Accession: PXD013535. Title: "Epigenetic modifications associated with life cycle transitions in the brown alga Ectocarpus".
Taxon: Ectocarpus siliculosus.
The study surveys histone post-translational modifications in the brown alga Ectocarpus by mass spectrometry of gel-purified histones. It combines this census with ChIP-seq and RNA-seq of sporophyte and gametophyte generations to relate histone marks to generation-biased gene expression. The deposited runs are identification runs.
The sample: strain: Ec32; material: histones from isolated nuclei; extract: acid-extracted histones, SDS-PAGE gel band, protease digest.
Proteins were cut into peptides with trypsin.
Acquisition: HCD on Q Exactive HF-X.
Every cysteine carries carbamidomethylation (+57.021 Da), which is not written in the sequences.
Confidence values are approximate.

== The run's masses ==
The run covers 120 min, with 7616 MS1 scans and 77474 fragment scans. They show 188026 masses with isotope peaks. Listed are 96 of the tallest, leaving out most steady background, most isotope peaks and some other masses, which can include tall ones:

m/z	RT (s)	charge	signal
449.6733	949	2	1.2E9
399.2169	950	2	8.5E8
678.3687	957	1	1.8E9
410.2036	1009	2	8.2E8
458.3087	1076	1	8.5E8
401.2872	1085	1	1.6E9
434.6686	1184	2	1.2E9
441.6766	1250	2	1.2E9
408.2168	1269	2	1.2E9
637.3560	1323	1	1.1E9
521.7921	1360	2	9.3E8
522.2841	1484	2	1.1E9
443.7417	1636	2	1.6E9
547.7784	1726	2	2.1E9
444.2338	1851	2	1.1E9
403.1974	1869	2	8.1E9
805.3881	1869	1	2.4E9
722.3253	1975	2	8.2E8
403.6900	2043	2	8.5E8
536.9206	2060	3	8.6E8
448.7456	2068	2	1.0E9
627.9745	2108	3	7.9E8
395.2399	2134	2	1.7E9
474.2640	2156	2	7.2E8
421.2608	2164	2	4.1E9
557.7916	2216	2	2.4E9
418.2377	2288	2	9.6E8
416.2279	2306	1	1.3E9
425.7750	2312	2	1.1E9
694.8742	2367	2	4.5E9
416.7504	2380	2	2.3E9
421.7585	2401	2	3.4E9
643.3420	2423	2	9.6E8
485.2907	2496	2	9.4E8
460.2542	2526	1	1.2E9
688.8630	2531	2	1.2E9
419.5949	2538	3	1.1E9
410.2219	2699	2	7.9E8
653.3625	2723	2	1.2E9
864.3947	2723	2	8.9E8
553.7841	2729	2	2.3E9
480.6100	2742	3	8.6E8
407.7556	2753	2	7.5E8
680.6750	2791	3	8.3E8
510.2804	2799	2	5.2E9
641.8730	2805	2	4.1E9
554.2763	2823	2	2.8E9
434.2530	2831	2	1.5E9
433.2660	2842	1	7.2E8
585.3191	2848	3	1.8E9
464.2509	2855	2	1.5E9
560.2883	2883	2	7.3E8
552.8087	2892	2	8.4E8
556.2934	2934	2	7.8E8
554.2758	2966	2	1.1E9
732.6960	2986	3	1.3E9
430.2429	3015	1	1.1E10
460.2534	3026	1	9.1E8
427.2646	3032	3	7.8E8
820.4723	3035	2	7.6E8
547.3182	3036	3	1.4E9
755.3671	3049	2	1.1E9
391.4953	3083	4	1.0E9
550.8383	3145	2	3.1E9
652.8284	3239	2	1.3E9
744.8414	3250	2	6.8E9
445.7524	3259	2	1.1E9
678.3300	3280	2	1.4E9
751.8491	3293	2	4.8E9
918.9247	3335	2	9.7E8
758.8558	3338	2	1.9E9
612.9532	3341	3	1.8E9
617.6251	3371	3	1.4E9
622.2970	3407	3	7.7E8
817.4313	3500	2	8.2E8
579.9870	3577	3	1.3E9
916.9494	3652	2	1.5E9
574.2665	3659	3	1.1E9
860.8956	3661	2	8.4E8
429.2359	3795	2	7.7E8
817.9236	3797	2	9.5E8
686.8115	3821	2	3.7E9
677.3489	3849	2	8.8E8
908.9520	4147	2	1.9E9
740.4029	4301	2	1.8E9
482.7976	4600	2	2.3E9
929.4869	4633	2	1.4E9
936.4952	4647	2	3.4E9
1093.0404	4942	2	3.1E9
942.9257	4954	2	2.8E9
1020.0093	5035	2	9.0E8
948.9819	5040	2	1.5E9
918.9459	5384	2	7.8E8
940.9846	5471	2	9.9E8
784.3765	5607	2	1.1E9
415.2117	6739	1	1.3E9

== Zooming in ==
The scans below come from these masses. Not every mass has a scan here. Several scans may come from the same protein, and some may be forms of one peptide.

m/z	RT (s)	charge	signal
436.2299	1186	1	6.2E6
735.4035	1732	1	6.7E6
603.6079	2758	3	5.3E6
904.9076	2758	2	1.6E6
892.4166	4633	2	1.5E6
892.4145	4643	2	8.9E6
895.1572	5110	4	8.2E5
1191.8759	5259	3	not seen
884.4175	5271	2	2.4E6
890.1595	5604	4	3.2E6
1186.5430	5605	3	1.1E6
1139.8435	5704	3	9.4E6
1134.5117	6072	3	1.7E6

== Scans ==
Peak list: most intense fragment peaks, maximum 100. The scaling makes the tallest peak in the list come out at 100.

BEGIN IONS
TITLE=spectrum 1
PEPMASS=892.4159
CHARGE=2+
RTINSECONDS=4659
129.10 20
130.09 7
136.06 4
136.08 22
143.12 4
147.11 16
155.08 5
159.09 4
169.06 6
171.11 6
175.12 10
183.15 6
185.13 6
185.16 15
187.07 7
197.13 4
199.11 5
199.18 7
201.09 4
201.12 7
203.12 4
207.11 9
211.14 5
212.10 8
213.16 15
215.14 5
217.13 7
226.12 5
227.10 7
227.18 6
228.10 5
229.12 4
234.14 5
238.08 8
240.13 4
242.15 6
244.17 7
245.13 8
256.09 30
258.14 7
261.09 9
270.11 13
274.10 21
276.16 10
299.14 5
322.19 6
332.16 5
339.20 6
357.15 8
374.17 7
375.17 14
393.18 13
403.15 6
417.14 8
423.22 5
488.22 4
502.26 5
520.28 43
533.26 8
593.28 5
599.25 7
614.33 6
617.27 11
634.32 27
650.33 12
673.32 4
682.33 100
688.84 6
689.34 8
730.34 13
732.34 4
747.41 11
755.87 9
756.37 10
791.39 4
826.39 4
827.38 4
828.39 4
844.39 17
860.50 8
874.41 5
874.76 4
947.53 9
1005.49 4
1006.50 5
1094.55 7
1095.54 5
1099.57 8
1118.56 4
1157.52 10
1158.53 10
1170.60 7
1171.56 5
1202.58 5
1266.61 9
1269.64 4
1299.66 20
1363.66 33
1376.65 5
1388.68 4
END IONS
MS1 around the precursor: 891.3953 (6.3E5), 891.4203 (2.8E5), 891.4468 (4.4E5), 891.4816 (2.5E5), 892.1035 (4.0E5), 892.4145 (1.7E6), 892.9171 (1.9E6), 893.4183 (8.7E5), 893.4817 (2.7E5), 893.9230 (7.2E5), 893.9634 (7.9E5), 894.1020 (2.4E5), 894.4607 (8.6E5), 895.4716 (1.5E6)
Fragment annotation:
m/z 129.10: y1-H2O+
m/z 130.09: y1-NH3+
m/z 147.11: y1+
m/z 169.06: b2-H2O+
m/z 187.07: b2+
m/z 256.09: b3-H2O+
m/z 258.14: y2-H2O+
m/z 270.11: int. PGD
m/z 274.10: b3+
m/z 276.16: y2+
m/z 332.16: int. SFP
m/z 374.17: int. PFE
m/z 423.22: y3+
m/z 488.22: int. NPFE
m/z 502.26: y4-H2O+
m/z 520.28: y4+
m/z 634.32: y5+
m/z 650.33: y12-CH4SO++
m/z 673.32: y12-H2O++
m/z 682.33: y12++
m/z 747.41: y6+
m/z 755.87: y13++
m/z 756.37: y13++ isotope
m/z 947.53: y8+
m/z 1094.55: y9+
m/z 1266.61: y11+
m/z 1299.66: y12-CH4SO+
m/z 1363.66: y12+
Plausible peptides:
1. EGSFPGDM(ox)SLINPFEK 99%
Source protein: Light harvesting complex protein (LHCP24, D7FIR0)

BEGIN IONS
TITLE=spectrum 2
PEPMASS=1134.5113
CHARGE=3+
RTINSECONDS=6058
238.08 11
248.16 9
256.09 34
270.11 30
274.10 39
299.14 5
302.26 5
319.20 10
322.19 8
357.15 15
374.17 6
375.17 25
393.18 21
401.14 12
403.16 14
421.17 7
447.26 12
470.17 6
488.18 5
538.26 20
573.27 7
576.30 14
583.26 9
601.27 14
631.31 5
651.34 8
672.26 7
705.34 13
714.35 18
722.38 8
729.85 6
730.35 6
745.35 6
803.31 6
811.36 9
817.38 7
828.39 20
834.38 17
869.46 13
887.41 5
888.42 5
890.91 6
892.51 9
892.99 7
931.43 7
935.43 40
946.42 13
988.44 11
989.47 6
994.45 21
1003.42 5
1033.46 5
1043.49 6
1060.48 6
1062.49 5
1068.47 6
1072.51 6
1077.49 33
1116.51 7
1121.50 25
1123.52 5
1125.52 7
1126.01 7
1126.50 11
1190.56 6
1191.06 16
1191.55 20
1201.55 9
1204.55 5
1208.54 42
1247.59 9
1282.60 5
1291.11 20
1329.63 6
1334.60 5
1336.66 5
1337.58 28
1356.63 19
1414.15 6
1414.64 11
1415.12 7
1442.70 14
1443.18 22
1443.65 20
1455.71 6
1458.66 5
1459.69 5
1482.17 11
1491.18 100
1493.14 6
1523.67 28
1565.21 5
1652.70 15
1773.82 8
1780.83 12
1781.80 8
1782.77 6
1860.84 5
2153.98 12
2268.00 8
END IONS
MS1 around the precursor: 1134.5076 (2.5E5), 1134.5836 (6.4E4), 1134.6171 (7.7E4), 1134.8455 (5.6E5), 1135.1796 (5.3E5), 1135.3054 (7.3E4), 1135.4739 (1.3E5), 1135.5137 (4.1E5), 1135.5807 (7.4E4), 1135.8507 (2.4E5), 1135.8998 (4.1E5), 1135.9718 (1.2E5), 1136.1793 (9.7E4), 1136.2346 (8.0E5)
Fragment annotation:
m/z 248.16: y2+
m/z 256.09: b3-H2O+
m/z 270.11: int. PGD
m/z 274.10: b3+
m/z 319.20: y3+
m/z 357.15: int. SWT-H2O
m/z 374.17: int. PFE
m/z 375.17: int. SWT
m/z 393.18: a4+
m/z 403.16: b4-H2O+
m/z 421.17: b4+
m/z 447.26: y4+
m/z 488.18: int. PGDMS
m/z 573.27: int. EKEW
m/z 576.30: y5+
m/z 601.27: int. PGDMSL
m/z 631.31: int. PFEKE
m/z 672.26: b7-H2O+
m/z 705.34: y6+
m/z 803.31: b8-H2O+
m/z 834.38: y7+
m/z 890.91: y14++
m/z 931.43: b17-NH3++
m/z 935.43: y8+
m/z 946.42: y15-H2O++
m/z 1003.42: b10-H2O+
m/z 1068.47: y17-H2O++
m/z 1077.49: y17++
m/z 1116.51: b11-H2O+
m/z 1121.50: y9+
m/z 1125.52: y18-H2O++
m/z 1126.01: y18-NH3++
m/z 1126.50: y18-NH3++ isotope
m/z 1191.06: y19++
m/z 1208.54: y10+
m/z 1247.59: y20++
m/z 1282.60: y21-NH3++
m/z 1291.11: y21++
m/z 1337.58: y11+
m/z 1356.63: y22++
m/z 1414.15: y23++
m/z 1482.17: y25-H2O++
m/z 1491.18: y25++
m/z 1523.67: y12+
m/z 1652.70: y13+
m/z 1780.83: y14+
m/z 1860.84: b17-H2O+
m/z 2153.98: y17+
m/z 2268.00: y18+
Plausible peptides:
1. EGSFPGDMSLINPFEKEWESWTEEEQATK 99%
Source protein: Light harvesting complex protein (LHCP24, D7FIR0)

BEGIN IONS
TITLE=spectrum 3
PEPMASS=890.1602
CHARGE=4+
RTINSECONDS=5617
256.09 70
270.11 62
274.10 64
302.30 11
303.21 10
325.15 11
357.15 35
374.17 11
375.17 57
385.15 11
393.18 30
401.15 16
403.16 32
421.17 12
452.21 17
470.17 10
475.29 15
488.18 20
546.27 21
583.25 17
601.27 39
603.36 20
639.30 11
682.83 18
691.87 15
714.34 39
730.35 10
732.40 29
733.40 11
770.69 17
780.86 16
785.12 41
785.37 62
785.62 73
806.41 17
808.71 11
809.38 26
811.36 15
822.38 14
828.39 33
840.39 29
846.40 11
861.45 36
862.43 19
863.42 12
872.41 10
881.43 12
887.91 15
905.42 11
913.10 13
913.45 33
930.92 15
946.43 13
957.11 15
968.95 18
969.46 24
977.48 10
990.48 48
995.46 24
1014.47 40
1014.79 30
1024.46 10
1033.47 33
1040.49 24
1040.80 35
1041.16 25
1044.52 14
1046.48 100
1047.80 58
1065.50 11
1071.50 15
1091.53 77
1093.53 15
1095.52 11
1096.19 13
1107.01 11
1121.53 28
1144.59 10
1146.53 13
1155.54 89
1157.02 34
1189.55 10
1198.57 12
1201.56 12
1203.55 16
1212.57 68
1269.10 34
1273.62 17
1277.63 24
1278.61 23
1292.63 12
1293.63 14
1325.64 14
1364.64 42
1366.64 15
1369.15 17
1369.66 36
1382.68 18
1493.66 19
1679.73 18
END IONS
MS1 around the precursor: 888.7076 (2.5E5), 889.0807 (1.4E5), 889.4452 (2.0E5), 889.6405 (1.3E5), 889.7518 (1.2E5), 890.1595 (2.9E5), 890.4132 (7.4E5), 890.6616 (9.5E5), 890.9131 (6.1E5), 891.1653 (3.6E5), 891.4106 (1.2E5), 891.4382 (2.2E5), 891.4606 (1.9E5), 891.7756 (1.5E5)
Relative to scan 2, this peptide measures about 156.10 Da heavier. The peaks in common include scan 2's b3+ and b4+. Shifted by that mass: scan 2's y3+ to 475.29 (y4+ here), y4+ to 603.36 (y5+ here), y5+ to 732.40 (y6+ here), y6+ to 861.45 (y7+ here), y7+ to 990.48 (y8+ here).
Fragment annotation:
m/z 256.09: b3-H2O+
m/z 270.11: int. PGD
m/z 274.10: b3+
m/z 303.21: y2+
m/z 357.15: int. SWT-H2O
m/z 374.17: int. PFE
m/z 375.17: int. SWT
m/z 393.18: a4+
m/z 401.15: int. PGDM
m/z 403.16: b4-H2O+
m/z 421.17: b4+
m/z 475.29: y4+
m/z 488.18: int. PGDMS
m/z 546.27: y9++
m/z 601.27: int. PGDMSL
m/z 603.36: y5+
m/z 639.30: y10++
m/z 682.83: y11++
m/z 732.40: y6+
m/z 770.69: y18+++
m/z 808.71: y19+++
m/z 840.39: y13++
m/z 846.40: y20+++
m/z 861.45: y7+
m/z 913.10: y22+++
m/z 930.92: b17-H2O++
m/z 968.95: y15++
m/z 969.46: y15++ isotope
m/z 990.48: y8+
m/z 1024.46: b18-NH3++
m/z 1033.47: y16++
m/z 1046.48: y26+++
m/z 1091.53: y9+
m/z 1095.52: y27+++
m/z 1107.01: y17++
m/z 1146.53: y18-H2O++
m/z 1155.54: y18++
m/z 1203.55: y19-H2O++
m/z 1212.57: y19++
m/z 1269.10: y20++
m/z 1277.63: y10+
m/z 1325.64: y21++
m/z 1364.64: y11+
m/z 1369.15: y22++
m/z 1369.66: y22++ isotope
m/z 1493.66: y12+
Plausible peptides:
1. EGSFPGDMSLINPFEKEWESWTEEEQATKR 99%
Source protein: Light harvesting complex protein (LHCP24, D7FIR0)

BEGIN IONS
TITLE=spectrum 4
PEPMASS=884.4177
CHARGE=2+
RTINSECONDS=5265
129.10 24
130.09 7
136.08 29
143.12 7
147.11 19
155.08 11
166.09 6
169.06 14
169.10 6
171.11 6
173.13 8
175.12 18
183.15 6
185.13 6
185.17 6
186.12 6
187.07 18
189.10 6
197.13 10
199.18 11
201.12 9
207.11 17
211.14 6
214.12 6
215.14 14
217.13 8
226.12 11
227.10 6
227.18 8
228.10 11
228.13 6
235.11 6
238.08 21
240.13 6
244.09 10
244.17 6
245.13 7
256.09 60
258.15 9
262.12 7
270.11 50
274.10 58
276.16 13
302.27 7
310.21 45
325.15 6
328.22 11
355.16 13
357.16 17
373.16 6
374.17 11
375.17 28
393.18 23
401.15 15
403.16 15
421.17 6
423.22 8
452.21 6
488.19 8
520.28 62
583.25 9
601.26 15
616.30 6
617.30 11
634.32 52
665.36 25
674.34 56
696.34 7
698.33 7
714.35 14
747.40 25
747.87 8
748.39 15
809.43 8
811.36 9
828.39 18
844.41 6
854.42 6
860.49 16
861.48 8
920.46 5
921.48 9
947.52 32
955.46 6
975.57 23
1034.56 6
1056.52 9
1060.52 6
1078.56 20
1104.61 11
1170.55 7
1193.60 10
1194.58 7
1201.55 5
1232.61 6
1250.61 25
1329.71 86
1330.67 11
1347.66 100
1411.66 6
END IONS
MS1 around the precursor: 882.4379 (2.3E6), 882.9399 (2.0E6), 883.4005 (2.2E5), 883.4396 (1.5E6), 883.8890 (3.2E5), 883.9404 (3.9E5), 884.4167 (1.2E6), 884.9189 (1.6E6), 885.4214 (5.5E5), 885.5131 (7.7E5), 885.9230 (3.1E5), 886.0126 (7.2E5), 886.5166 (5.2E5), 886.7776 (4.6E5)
Relative to scan 1, the neutral mass is about 16.00 Da lighter. Recurring here: scan 1's b3+, y1+, y2+, y3+, y4+, y5+, y6+ and y8+. Shifted by that mass, divided by the ion's charge: that scan's y9+ to 1078.56, y11+ to 1250.61, y12+ to 1347.66, y12++ to 674.34, y13++ to 747.87.
Fragment annotation:
m/z 129.10: y1-H2O+
m/z 130.09: y1-NH3+
m/z 147.11: y1+
m/z 155.08: int. PG
m/z 169.06: b2-H2O+
m/z 173.13: int. SL-CO
m/z 187.07: b2+
m/z 199.18: int. LI-CO
m/z 201.12: int. SL
m/z 207.11: int. SF-CO
m/z 217.13: int. FP-CO
m/z 227.18: int. LI
m/z 228.13: int. IN
m/z 235.11: int. SF
m/z 245.13: int. FP
m/z 256.09: b3-H2O+
m/z 258.15: y2-H2O+
m/z 270.11: int. PGD
m/z 274.10: b3+
m/z 276.16: y2+
m/z 374.17: int. PFE
m/z 393.18: a4+
m/z 401.15: int. PGDM
m/z 403.16: b4-H2O+
m/z 421.17: b4+
m/z 423.22: y3+
m/z 520.28: y4+
m/z 601.26: int. PGDMSL
m/z 617.30: y5-NH3+
m/z 634.32: y5+
m/z 674.34: y12++
m/z 747.40: y6+
m/z 747.87: y13++
m/z 860.49: y7+
m/z 947.52: y8+
m/z 1078.56: y9+
m/z 1232.61: y11-H2O+
m/z 1250.61: y11+
m/z 1347.66: y12+
Plausible peptides:
1. EGSFPGDMSLINPFEK 99%
Source protein: Light harvesting complex protein (LHCP24, D7FIR0)
Apparently also in the isolation window: NFSPWPEPAEGGVLNTTGVYSLCR, charge 3, m/z 884.42; its peaks: y1+ 175.12, b2+ 262.12, y5+ 698.33, y7+ 854.42, y9+ 1056.52, y10+ 1170.55

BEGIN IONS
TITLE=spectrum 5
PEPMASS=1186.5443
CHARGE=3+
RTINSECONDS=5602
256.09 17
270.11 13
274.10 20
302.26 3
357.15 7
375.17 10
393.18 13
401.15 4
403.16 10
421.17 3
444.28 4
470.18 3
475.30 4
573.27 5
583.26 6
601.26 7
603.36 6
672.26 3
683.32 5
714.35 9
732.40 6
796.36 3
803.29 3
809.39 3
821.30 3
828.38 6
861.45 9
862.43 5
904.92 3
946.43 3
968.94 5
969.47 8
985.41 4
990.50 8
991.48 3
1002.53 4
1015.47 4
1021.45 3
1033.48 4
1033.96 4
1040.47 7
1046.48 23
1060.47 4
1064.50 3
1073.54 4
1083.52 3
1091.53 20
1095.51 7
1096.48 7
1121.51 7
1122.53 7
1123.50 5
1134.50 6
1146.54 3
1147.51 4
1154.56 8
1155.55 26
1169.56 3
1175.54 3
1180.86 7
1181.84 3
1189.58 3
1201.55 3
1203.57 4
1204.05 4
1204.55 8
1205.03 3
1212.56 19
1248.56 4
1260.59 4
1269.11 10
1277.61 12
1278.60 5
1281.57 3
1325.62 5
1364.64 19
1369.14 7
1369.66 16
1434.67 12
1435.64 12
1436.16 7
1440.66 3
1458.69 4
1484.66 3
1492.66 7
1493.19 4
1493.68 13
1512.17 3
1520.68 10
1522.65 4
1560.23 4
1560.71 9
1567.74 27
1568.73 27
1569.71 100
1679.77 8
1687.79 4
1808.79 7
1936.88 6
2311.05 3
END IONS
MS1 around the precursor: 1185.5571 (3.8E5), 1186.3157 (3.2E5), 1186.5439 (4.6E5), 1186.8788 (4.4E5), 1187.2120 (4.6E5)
The same neutral mass as scan 3, in a different charge state and at about the same time. The peaks in common include that scan's y15++, y16++, y18++, y19++, y20++, y21++, y22++ and y27+++.
Fragment annotation:
m/z 256.09: b3-H2O+
m/z 270.11: int. PGD
m/z 274.10: b3+
m/z 357.15: int. SWT-H2O
m/z 375.17: int. SWT
m/z 393.18: a4+
m/z 401.15: int. PGDM
m/z 403.16: b4-H2O+
m/z 421.17: b4+
m/z 475.30: y4+
m/z 573.27: int. EKEW
m/z 601.26: int. PGDMSL
m/z 603.36: y5+
m/z 672.26: b7-H2O+
m/z 732.40: y6+
m/z 803.29: b8-H2O+
m/z 821.30: b8+
m/z 861.45: y7+
m/z 904.92: y14++
m/z 968.94: y15++
m/z 990.50: y8+
m/z 1021.45: b10+
m/z 1033.48: y16++
m/z 1073.54: y9-H2O+
m/z 1091.53: y9+
m/z 1095.51: y27+++
m/z 1134.50: b11+
m/z 1146.54: y18-H2O++
m/z 1155.55: y18++
m/z 1180.86: parent-NH3+++
m/z 1203.57: y19-H2O++
m/z 1204.05: y19-NH3++
m/z 1204.55: y19-NH3++ isotope
m/z 1212.56: y19++
m/z 1248.56: b12+
m/z 1260.59: y10-NH3+
m/z 1269.11: y20++
m/z 1277.61: y10+
m/z 1325.62: y21++
m/z 1364.64: y11+
m/z 1369.14: y22++
m/z 1434.67: y23++
m/z 1492.66: b14+
m/z 1493.68: y12+
m/z 1512.17: y25-NH3++
m/z 1520.68: y25++
m/z 1560.23: y26-H2O++
m/z 1560.71: y26-NH3++
m/z 1679.77: y13+
m/z 1808.79: y14+
m/z 1936.88: y15+
Plausible peptides:
1. EGSFPGDMSLINPFEKEWESWTEEEQATKR 99%
Source protein: Light harvesting complex protein (LHCP24, D7FIR0)

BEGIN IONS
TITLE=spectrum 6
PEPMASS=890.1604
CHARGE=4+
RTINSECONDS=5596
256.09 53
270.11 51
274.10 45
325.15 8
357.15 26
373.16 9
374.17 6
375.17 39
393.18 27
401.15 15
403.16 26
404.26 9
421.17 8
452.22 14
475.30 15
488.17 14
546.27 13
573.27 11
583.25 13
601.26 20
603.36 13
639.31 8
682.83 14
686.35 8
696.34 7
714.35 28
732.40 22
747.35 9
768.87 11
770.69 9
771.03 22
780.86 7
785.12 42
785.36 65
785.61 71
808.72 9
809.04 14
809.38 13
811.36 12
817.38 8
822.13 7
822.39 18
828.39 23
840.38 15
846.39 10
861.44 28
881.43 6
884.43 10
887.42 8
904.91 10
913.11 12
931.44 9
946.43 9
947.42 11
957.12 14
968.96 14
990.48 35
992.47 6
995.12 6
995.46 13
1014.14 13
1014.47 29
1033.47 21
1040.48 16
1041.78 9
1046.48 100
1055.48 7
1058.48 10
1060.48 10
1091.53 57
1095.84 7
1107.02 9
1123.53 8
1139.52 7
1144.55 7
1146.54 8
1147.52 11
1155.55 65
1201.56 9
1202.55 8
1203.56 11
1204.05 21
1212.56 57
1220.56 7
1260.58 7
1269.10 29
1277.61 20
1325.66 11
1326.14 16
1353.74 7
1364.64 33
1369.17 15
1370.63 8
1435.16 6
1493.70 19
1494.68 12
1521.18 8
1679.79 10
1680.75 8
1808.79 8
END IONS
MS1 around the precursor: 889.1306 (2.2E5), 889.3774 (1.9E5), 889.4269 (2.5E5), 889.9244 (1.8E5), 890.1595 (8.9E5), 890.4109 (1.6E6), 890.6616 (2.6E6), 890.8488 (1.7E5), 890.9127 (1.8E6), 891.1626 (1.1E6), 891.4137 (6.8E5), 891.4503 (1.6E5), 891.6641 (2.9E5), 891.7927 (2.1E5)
The same precursor as scan 3 and at about the same time. Recurring here: scan 3's y19++, y19+++, y20++, y20+++, y21++, y22++, y22+++ and y26+++.
Fragment annotation:
m/z 256.09: b3-H2O+
m/z 270.11: int. PGD
m/z 274.10: b3+
m/z 357.15: int. SWT-H2O
m/z 375.17: int. SWT
m/z 393.18: a4+
m/z 401.15: int. PGDM
m/z 403.16: b4-H2O+
m/z 404.26: y3+
m/z 421.17: b4+
m/z 475.30: y4+
m/z 546.27: y9++
m/z 573.27: int. EKEW
m/z 601.26: int. PGDMSL
m/z 603.36: y5+
m/z 639.31: y10++
m/z 682.83: y11++
m/z 732.40: y6+
m/z 747.35: y12++
m/z 770.69: y18+++
m/z 771.03: y18+++ isotope
m/z 808.72: y19+++
m/z 840.38: y13++
m/z 846.39: y20+++
m/z 861.44: y7+
m/z 904.91: y14++
m/z 913.11: y22+++
m/z 931.44: b17-NH3++
m/z 968.96: y15++
m/z 990.48: y8+
m/z 995.12: y24+++
m/z 1014.14: y25+++
m/z 1033.47: y16++
m/z 1046.48: y26+++
m/z 1091.53: y9+
m/z 1107.02: y17++
m/z 1146.54: y18-H2O++
m/z 1155.55: y18++
m/z 1203.56: y19-H2O++
m/z 1204.05: y19-NH3++
m/z 1212.56: y19++
m/z 1260.58: y10-NH3+
m/z 1269.10: y20++
m/z 1277.61: y10+
m/z 1325.66: y21++
m/z 1364.64: y11+
m/z 1369.17: y22++
m/z 1493.70: y12+
m/z 1679.79: y13+
m/z 1808.79: y14+
Plausible peptides:
1. EGSFPGDMSLINPFEKEWESWTEEEQATKR 99%
Source protein: Light harvesting complex protein (LHCP24, D7FIR0)

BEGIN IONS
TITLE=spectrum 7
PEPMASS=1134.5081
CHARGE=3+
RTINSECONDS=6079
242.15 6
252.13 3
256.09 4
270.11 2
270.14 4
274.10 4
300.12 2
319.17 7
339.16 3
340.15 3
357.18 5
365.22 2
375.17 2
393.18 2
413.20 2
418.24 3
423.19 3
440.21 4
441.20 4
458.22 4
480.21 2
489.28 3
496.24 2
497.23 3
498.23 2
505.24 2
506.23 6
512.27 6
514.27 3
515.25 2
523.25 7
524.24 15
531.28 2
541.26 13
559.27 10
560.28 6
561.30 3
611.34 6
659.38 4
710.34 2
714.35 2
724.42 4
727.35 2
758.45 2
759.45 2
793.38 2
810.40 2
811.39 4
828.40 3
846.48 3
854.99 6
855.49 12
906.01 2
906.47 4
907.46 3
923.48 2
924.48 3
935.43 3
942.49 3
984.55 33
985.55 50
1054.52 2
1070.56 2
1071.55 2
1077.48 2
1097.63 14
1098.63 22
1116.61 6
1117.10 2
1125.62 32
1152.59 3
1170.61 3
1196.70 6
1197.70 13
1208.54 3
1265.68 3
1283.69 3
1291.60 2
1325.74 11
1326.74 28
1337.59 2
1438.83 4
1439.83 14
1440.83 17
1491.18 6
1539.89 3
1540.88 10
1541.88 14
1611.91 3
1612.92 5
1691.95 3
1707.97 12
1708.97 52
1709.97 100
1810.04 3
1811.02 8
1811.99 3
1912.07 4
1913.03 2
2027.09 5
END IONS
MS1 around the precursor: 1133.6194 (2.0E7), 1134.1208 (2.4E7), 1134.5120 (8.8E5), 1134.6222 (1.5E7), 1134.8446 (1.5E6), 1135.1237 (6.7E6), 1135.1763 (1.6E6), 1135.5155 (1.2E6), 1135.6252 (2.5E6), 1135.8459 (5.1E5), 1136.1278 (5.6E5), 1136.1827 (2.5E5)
The same precursor as scan 2 and at about the same time. Recurring here: scan 2's b3+, y8+, y10+, y11+, y17++ and y25++.
Fragment annotation:
m/z 256.09: b3-H2O+
m/z 274.10: b3+
m/z 559.27: y5-NH3+
m/z 935.43: y8+
m/z 1077.48: y17++
m/z 1208.54: y10+
m/z 1337.59: y11+
m/z 1491.18: y25++
Plausible peptides:
1. EGSFPGDMSLINPFEKEWESWTEEEQATK 60%
Source protein: Light harvesting complex protein (LHCP24, D7FIR0), if the peptide is right
Apparently also in the isolation window: QLDTTPATIEVLPEVVAAVSGR, charge 2, m/z 1133.62; its peaks: b2+ 242.15, y3+ 319.17, b3+ 357.18, y4+ 418.24, b4+ 458.22, y5+ 489.28, y7+ 659.38, y8+ 758.45, y10+ 984.55, y11+ 1097.63, y12+ 1196.70, y13+ 1325.74, y14+ 1438.83

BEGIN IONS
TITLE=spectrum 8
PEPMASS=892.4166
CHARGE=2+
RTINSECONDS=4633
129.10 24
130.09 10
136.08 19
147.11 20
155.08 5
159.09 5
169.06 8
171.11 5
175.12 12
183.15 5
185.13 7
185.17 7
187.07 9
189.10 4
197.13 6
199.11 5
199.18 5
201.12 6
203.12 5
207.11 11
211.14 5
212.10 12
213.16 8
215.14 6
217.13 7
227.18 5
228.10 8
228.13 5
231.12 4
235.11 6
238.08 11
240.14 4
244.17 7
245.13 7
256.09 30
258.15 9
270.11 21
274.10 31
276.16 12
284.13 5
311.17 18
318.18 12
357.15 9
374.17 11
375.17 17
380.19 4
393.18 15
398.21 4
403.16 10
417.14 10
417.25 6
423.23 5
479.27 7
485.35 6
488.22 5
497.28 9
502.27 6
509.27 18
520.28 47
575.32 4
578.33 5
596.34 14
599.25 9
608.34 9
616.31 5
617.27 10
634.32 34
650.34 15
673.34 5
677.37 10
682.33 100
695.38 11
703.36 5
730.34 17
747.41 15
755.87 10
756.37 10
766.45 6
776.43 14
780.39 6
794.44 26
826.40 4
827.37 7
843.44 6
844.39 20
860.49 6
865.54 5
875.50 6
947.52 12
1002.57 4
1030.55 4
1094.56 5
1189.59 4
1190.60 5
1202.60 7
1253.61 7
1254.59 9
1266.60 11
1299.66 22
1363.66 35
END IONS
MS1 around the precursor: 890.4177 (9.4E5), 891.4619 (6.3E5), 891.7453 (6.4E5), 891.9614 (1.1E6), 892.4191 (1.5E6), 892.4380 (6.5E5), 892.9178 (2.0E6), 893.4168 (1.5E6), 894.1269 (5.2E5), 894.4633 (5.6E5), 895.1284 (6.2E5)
The same precursor as scan 1 and at about the same time. Shared peaks include that scan's y5+, y6+, y8+, y9+, y11+, y12+, y12++ and y13++.
Fragment annotation:
m/z 129.10: y1-H2O+
m/z 130.09: y1-NH3+
m/z 147.11: y1+
m/z 169.06: b2-H2O+
m/z 187.07: b2+
m/z 256.09: b3-H2O+
m/z 258.15: y2-H2O+
m/z 270.11: int. PGD
m/z 274.10: b3+
m/z 276.16: y2+
m/z 374.17: int. PFE
m/z 403.16: b4-H2O+
m/z 423.23: y3+
m/z 488.22: int. NPFE
m/z 502.27: y4-H2O+
m/z 520.28: y4+
m/z 616.31: y5-H2O+
m/z 617.27: int. PGDM(ox)SL
m/z 634.32: y5+
m/z 650.34: y12-CH4SO++
m/z 682.33: y12++
m/z 747.41: y6+
m/z 755.87: y13++
m/z 756.37: y13++ isotope
m/z 860.49: y7+
m/z 947.52: y8+
m/z 1030.55: y9-CH4SO+
m/z 1094.56: y9+
m/z 1202.60: y11-CH4SO+
m/z 1266.60: y11+
m/z 1299.66: y12-CH4SO+
m/z 1363.66: y12+
Plausible peptides:
1. EGSFPGDM(ox)SLINPFEK 99%
Source protein: Light harvesting complex protein (LHCP24, D7FIR0)

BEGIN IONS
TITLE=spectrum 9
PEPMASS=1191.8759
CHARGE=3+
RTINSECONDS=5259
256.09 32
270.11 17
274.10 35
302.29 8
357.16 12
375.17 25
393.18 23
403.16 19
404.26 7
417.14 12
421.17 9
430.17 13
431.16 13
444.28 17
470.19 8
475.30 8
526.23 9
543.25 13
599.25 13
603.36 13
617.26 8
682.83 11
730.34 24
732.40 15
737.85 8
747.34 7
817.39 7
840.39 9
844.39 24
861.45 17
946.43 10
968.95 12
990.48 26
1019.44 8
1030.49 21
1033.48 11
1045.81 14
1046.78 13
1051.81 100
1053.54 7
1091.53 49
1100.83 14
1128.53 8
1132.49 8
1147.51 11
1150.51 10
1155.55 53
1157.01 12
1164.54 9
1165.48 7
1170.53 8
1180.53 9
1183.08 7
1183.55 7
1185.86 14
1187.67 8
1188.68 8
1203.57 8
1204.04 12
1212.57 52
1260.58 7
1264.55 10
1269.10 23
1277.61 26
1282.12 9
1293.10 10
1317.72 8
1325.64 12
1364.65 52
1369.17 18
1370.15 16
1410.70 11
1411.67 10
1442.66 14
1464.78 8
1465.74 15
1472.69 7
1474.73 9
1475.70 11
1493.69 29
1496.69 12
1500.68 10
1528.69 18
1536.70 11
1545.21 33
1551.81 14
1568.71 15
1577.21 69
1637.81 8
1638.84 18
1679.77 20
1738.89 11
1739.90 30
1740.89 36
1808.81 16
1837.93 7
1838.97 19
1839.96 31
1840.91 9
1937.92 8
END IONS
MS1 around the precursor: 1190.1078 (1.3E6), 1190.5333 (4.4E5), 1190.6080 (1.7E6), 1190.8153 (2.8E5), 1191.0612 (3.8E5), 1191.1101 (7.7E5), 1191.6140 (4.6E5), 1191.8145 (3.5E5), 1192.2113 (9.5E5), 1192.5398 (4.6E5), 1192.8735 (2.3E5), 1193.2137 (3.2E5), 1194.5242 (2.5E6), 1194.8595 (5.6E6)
Against scan 6, this peptide measures about 15.99 Da heavier. The peaks in common include that scan's y14+, y15++, y16++, y18++, y19++, y20++, y21++ and y22++.
Fragment annotation:
m/z 256.09: b3-H2O+
m/z 270.11: int. PGD
m/z 274.10: b3+
m/z 357.16: int. SWT-H2O
m/z 375.17: int. SWT
m/z 393.18: a4+
m/z 403.16: b4-H2O+
m/z 404.26: y3+
m/z 421.17: b4+
m/z 475.30: y4+
m/z 603.36: y5+
m/z 617.26: int. PGDM(ox)SL
m/z 682.83: y11++
m/z 732.40: y6+
m/z 747.34: y12++
m/z 840.39: y13++
m/z 861.45: y7+
m/z 968.95: y15++
m/z 990.48: y8+
m/z 1033.48: y16++
m/z 1091.53: y9+
m/z 1132.49: b11-H2O+
m/z 1150.51: b11+
m/z 1155.55: y18++
m/z 1185.86: parent-H2O+++
m/z 1203.57: y19-H2O++
m/z 1204.04: y19-NH3++
m/z 1212.57: y19++
m/z 1260.58: y10-NH3+
m/z 1264.55: b12+
m/z 1269.10: y20++
m/z 1277.61: y10+
m/z 1325.64: y21++
m/z 1364.65: y11+
m/z 1369.17: y22++
m/z 1442.66: y23++
m/z 1475.70: y12-H2O+
m/z 1493.69: y12+
m/z 1528.69: y25++
m/z 1568.71: y26-NH3++
m/z 1577.21: y26++
m/z 1679.77: y13+
m/z 1808.81: y14+
Plausible peptides:
1. EGSFPGDM(ox)SLINPFEKEWESWTEEEQATKR 99%
Source protein: Light harvesting complex protein (LHCP24, D7FIR0)

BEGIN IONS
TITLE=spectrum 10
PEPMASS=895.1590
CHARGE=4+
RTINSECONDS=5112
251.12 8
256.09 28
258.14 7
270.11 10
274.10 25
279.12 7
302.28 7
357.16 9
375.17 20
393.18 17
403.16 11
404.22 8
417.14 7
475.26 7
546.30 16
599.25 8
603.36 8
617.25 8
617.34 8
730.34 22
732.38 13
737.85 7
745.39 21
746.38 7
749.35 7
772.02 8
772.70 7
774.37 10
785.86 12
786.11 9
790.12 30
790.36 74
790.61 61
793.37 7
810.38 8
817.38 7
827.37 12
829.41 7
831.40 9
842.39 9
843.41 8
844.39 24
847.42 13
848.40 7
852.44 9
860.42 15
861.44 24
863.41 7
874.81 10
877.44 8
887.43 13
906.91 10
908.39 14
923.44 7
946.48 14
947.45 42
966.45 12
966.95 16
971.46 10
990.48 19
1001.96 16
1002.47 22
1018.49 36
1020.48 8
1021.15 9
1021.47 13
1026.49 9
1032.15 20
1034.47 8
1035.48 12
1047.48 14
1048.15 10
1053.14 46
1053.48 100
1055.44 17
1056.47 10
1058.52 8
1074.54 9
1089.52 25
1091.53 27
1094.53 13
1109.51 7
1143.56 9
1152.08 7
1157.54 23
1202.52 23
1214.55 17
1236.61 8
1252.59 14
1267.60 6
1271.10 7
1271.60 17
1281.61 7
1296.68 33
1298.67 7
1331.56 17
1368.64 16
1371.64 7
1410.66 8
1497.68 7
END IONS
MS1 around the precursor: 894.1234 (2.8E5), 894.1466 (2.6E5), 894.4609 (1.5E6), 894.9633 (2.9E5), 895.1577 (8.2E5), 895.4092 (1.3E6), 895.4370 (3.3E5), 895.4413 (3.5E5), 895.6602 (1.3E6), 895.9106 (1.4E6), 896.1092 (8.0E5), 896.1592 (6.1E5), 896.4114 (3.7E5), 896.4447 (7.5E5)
Fragment annotation:
m/z 256.09: b3-H2O+
m/z 270.11: int. PGD
m/z 274.10: b3+
m/z 403.16: b4-H2O+
m/z 603.36: y5+
m/z 749.35: y12++
m/z 772.02: y18+++
m/z 817.38: int. PFEKEW
m/z 842.39: y13++
m/z 861.44: y7+
m/z 906.91: y14++
m/z 990.48: y8+
m/z 1035.48: y16++
m/z 1053.14: y26+++
m/z 1053.48: y26+++ isotope
m/z 1091.53: y9+
m/z 1157.54: y18++
m/z 1214.55: y19++
m/z 1271.10: y20++
m/z 1271.60: y20++ isotope
m/z 1281.61: y10+
m/z 1368.64: y11+
m/z 1497.68: y12+
Plausible peptides:
1. EGSFPGDM(ox)SLINPFEKEWESW(kyn)TEEEQATKR 45%
2. EGSFP(ox)GDMSLINPFEKEWESW(kyn)TEEEQATKR 40%
Same sequence; the site is what is uncertain.
Source protein: Light harvesting complex protein (LHCP24, D7FIR0)

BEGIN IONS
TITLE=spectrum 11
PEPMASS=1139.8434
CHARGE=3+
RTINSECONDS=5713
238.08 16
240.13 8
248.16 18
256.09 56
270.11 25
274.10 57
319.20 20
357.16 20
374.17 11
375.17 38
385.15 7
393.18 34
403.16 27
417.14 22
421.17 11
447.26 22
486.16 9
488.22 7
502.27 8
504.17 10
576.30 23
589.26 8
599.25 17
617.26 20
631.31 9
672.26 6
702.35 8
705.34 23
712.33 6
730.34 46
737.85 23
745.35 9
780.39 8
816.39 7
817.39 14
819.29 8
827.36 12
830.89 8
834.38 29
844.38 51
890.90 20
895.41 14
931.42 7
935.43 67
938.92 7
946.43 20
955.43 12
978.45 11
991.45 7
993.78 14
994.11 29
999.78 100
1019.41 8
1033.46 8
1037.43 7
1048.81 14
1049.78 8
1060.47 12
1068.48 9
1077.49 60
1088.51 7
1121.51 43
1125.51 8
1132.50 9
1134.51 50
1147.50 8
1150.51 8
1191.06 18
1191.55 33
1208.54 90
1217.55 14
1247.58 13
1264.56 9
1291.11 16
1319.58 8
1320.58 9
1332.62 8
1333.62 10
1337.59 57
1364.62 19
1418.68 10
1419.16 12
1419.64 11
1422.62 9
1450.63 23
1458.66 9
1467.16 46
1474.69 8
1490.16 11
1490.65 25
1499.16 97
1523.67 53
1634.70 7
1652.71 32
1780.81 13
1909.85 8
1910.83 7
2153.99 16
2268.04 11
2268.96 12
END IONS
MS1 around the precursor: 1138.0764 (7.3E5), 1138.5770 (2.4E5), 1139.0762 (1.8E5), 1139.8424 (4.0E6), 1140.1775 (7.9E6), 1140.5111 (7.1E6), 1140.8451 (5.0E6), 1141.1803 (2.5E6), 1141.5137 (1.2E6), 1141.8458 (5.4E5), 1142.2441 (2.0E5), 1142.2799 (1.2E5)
Against scan 2, the neutral mass is about 16.00 Da heavier. Shared peaks include scan 2's y12+, y13+, y14+, y14++, y17++, y19++, y20++ and y21++. Shifted by that mass, divided by the ion's charge: that scan's y22++ to 1364.62, y25++ to 1499.16.
Fragment annotation:
m/z 248.16: y2+
m/z 256.09: b3-H2O+
m/z 270.11: int. PGD
m/z 274.10: b3+
m/z 319.20: y3+
m/z 357.16: int. SWT-H2O
m/z 374.17: int. PFE
m/z 375.17: int. SWT
m/z 393.18: a4+
m/z 403.16: b4-H2O+
m/z 421.17: b4+
m/z 447.26: y4+
m/z 488.22: int. NPFE
m/z 502.27: int. PFEK
m/z 504.17: int. PGDM(ox)S
m/z 576.30: y5+
m/z 617.26: int. PGDM(ox)SL
m/z 631.31: int. PFEKE
m/z 672.26: b7-H2O+
m/z 705.34: y6+
m/z 817.39: int. PFEKEW
m/z 834.38: y7+
m/z 890.90: y14++
m/z 935.43: y8+
m/z 938.92: b17-H2O++
m/z 946.43: y15-H2O++
m/z 955.43: y15++
m/z 1019.41: b10-H2O+
m/z 1037.43: b10+
m/z 1048.81: y26+++
m/z 1068.48: y17-H2O++
m/z 1077.49: y17++
m/z 1121.51: y9+
m/z 1125.51: y18-H2O++
m/z 1132.50: b11-H2O+
m/z 1134.51: y18++
m/z 1150.51: b11+
m/z 1191.06: y19++
m/z 1208.54: y10+
m/z 1247.58: y20++
m/z 1264.56: b12+
m/z 1291.11: y21++
m/z 1319.58: y11-H2O+
m/z 1320.58: y11-H2O+ isotope
m/z 1332.62: y22-CH4SO++
m/z 1337.59: y11+
m/z 1364.62: y22++
m/z 1490.65: b14-H2O+
m/z 1499.16: y25++
m/z 1523.67: y12+
m/z 1634.70: y13-H2O+
m/z 1652.71: y13+
m/z 1780.81: y14+
m/z 1909.85: y15+
Plausible peptides:
1. EGSFPGDM(ox)SLINPFEKEWESWTEEEQATK 99%
Source protein: Light harvesting complex protein (LHCP24, D7FIR0)

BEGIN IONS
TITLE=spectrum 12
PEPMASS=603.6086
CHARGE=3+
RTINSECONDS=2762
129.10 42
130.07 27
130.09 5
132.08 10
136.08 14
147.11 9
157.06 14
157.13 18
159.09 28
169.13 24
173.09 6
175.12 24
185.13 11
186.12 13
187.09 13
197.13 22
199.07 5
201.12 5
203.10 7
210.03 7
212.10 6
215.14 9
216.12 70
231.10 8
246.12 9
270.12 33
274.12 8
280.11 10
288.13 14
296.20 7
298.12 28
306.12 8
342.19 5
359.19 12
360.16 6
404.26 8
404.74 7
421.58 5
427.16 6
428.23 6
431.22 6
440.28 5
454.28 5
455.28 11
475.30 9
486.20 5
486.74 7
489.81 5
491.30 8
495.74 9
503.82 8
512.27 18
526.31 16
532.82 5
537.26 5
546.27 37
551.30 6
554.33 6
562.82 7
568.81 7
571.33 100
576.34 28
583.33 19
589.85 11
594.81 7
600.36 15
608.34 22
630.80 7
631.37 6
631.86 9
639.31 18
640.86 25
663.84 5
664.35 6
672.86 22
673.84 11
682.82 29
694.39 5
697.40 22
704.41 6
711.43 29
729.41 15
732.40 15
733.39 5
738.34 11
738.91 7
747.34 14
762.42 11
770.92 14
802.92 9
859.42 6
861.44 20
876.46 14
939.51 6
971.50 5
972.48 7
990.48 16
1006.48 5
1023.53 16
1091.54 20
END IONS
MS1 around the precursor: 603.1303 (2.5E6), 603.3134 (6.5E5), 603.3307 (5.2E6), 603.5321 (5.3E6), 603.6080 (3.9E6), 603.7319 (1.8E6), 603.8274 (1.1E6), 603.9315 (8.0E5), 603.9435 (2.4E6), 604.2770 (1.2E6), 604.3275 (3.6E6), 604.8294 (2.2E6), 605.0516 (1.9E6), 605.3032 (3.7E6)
Against scan 5, the neutral mass is about 1748.81 Da lighter. Recurring here: that scan's y4+, y6+, y7+, y8+ and y9+.
Fragment annotation:
m/z 159.09: W immonium
m/z 175.12: y1+
m/z 288.13: a2+
m/z 298.12: b2-H2O+
m/z 404.26: y3+
m/z 427.16: b3-H2O+
m/z 431.22: y7++
m/z 475.30: y4+
m/z 486.74: y8-H2O++
m/z 495.74: y8++
m/z 537.26: y9-H2O++
m/z 546.27: y9++
m/z 630.80: y10-NH3++
m/z 639.31: y10++
m/z 682.82: y11++
m/z 732.40: y6+
m/z 738.34: y12-H2O++
m/z 747.34: y12++
m/z 861.44: y7+
m/z 972.48: y8-H2O+
m/z 990.48: y8+
m/z 1091.54: y9+
Plausible peptides:
1. EWESWTEEEQATKR 99%
Source protein: Light harvesting complex protein (LHCP24, D7FIR0)
Apparently also in the isolation window: RANIAGKPVVTATQM(ox)LESM(ox)IKNPRPTR, charge 5, m/z 603.13; its peaks: b3+ 342.19, b4+ 455.28, b5+ 526.31, b6+ 583.33, b7+ 711.43

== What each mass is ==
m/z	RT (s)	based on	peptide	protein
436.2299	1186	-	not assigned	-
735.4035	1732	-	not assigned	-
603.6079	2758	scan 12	EWESWTEEEQATKR	LHCP24
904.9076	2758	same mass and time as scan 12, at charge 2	EWESWTEEEQATKR	LHCP24
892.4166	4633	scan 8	EGSFPGDM(ox)SLINPFEK	LHCP24
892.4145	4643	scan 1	EGSFPGDM(ox)SLINPFEK	LHCP24
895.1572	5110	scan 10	EGSFPGDM(ox)SLINPFEKEWESW(kyn)TEEEQATKR (site uncertain)	LHCP24
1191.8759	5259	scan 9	EGSFPGDM(ox)SLINPFEKEWESWTEEEQATKR	LHCP24
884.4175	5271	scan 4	EGSFPGDMSLINPFEK	LHCP24
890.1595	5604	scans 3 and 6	EGSFPGDMSLINPFEKEWESWTEEEQATKR	LHCP24
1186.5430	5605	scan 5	EGSFPGDMSLINPFEKEWESWTEEEQATKR	LHCP24
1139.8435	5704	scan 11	EGSFPGDM(ox)SLINPFEKEWESWTEEEQATK	LHCP24
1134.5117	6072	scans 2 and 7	EGSFPGDMSLINPFEKEWESWTEEEQATK	LHCP24

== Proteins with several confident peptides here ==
- Scans 1, 2, 3, 4, 5, 6, 8, 9, 10, 11 and 12: 4 peptides of Light harvesting complex protein (LHCP24, D7FIR0). These scans cover residues 152-181 of its 222 residues. Scan 7 may belong here too.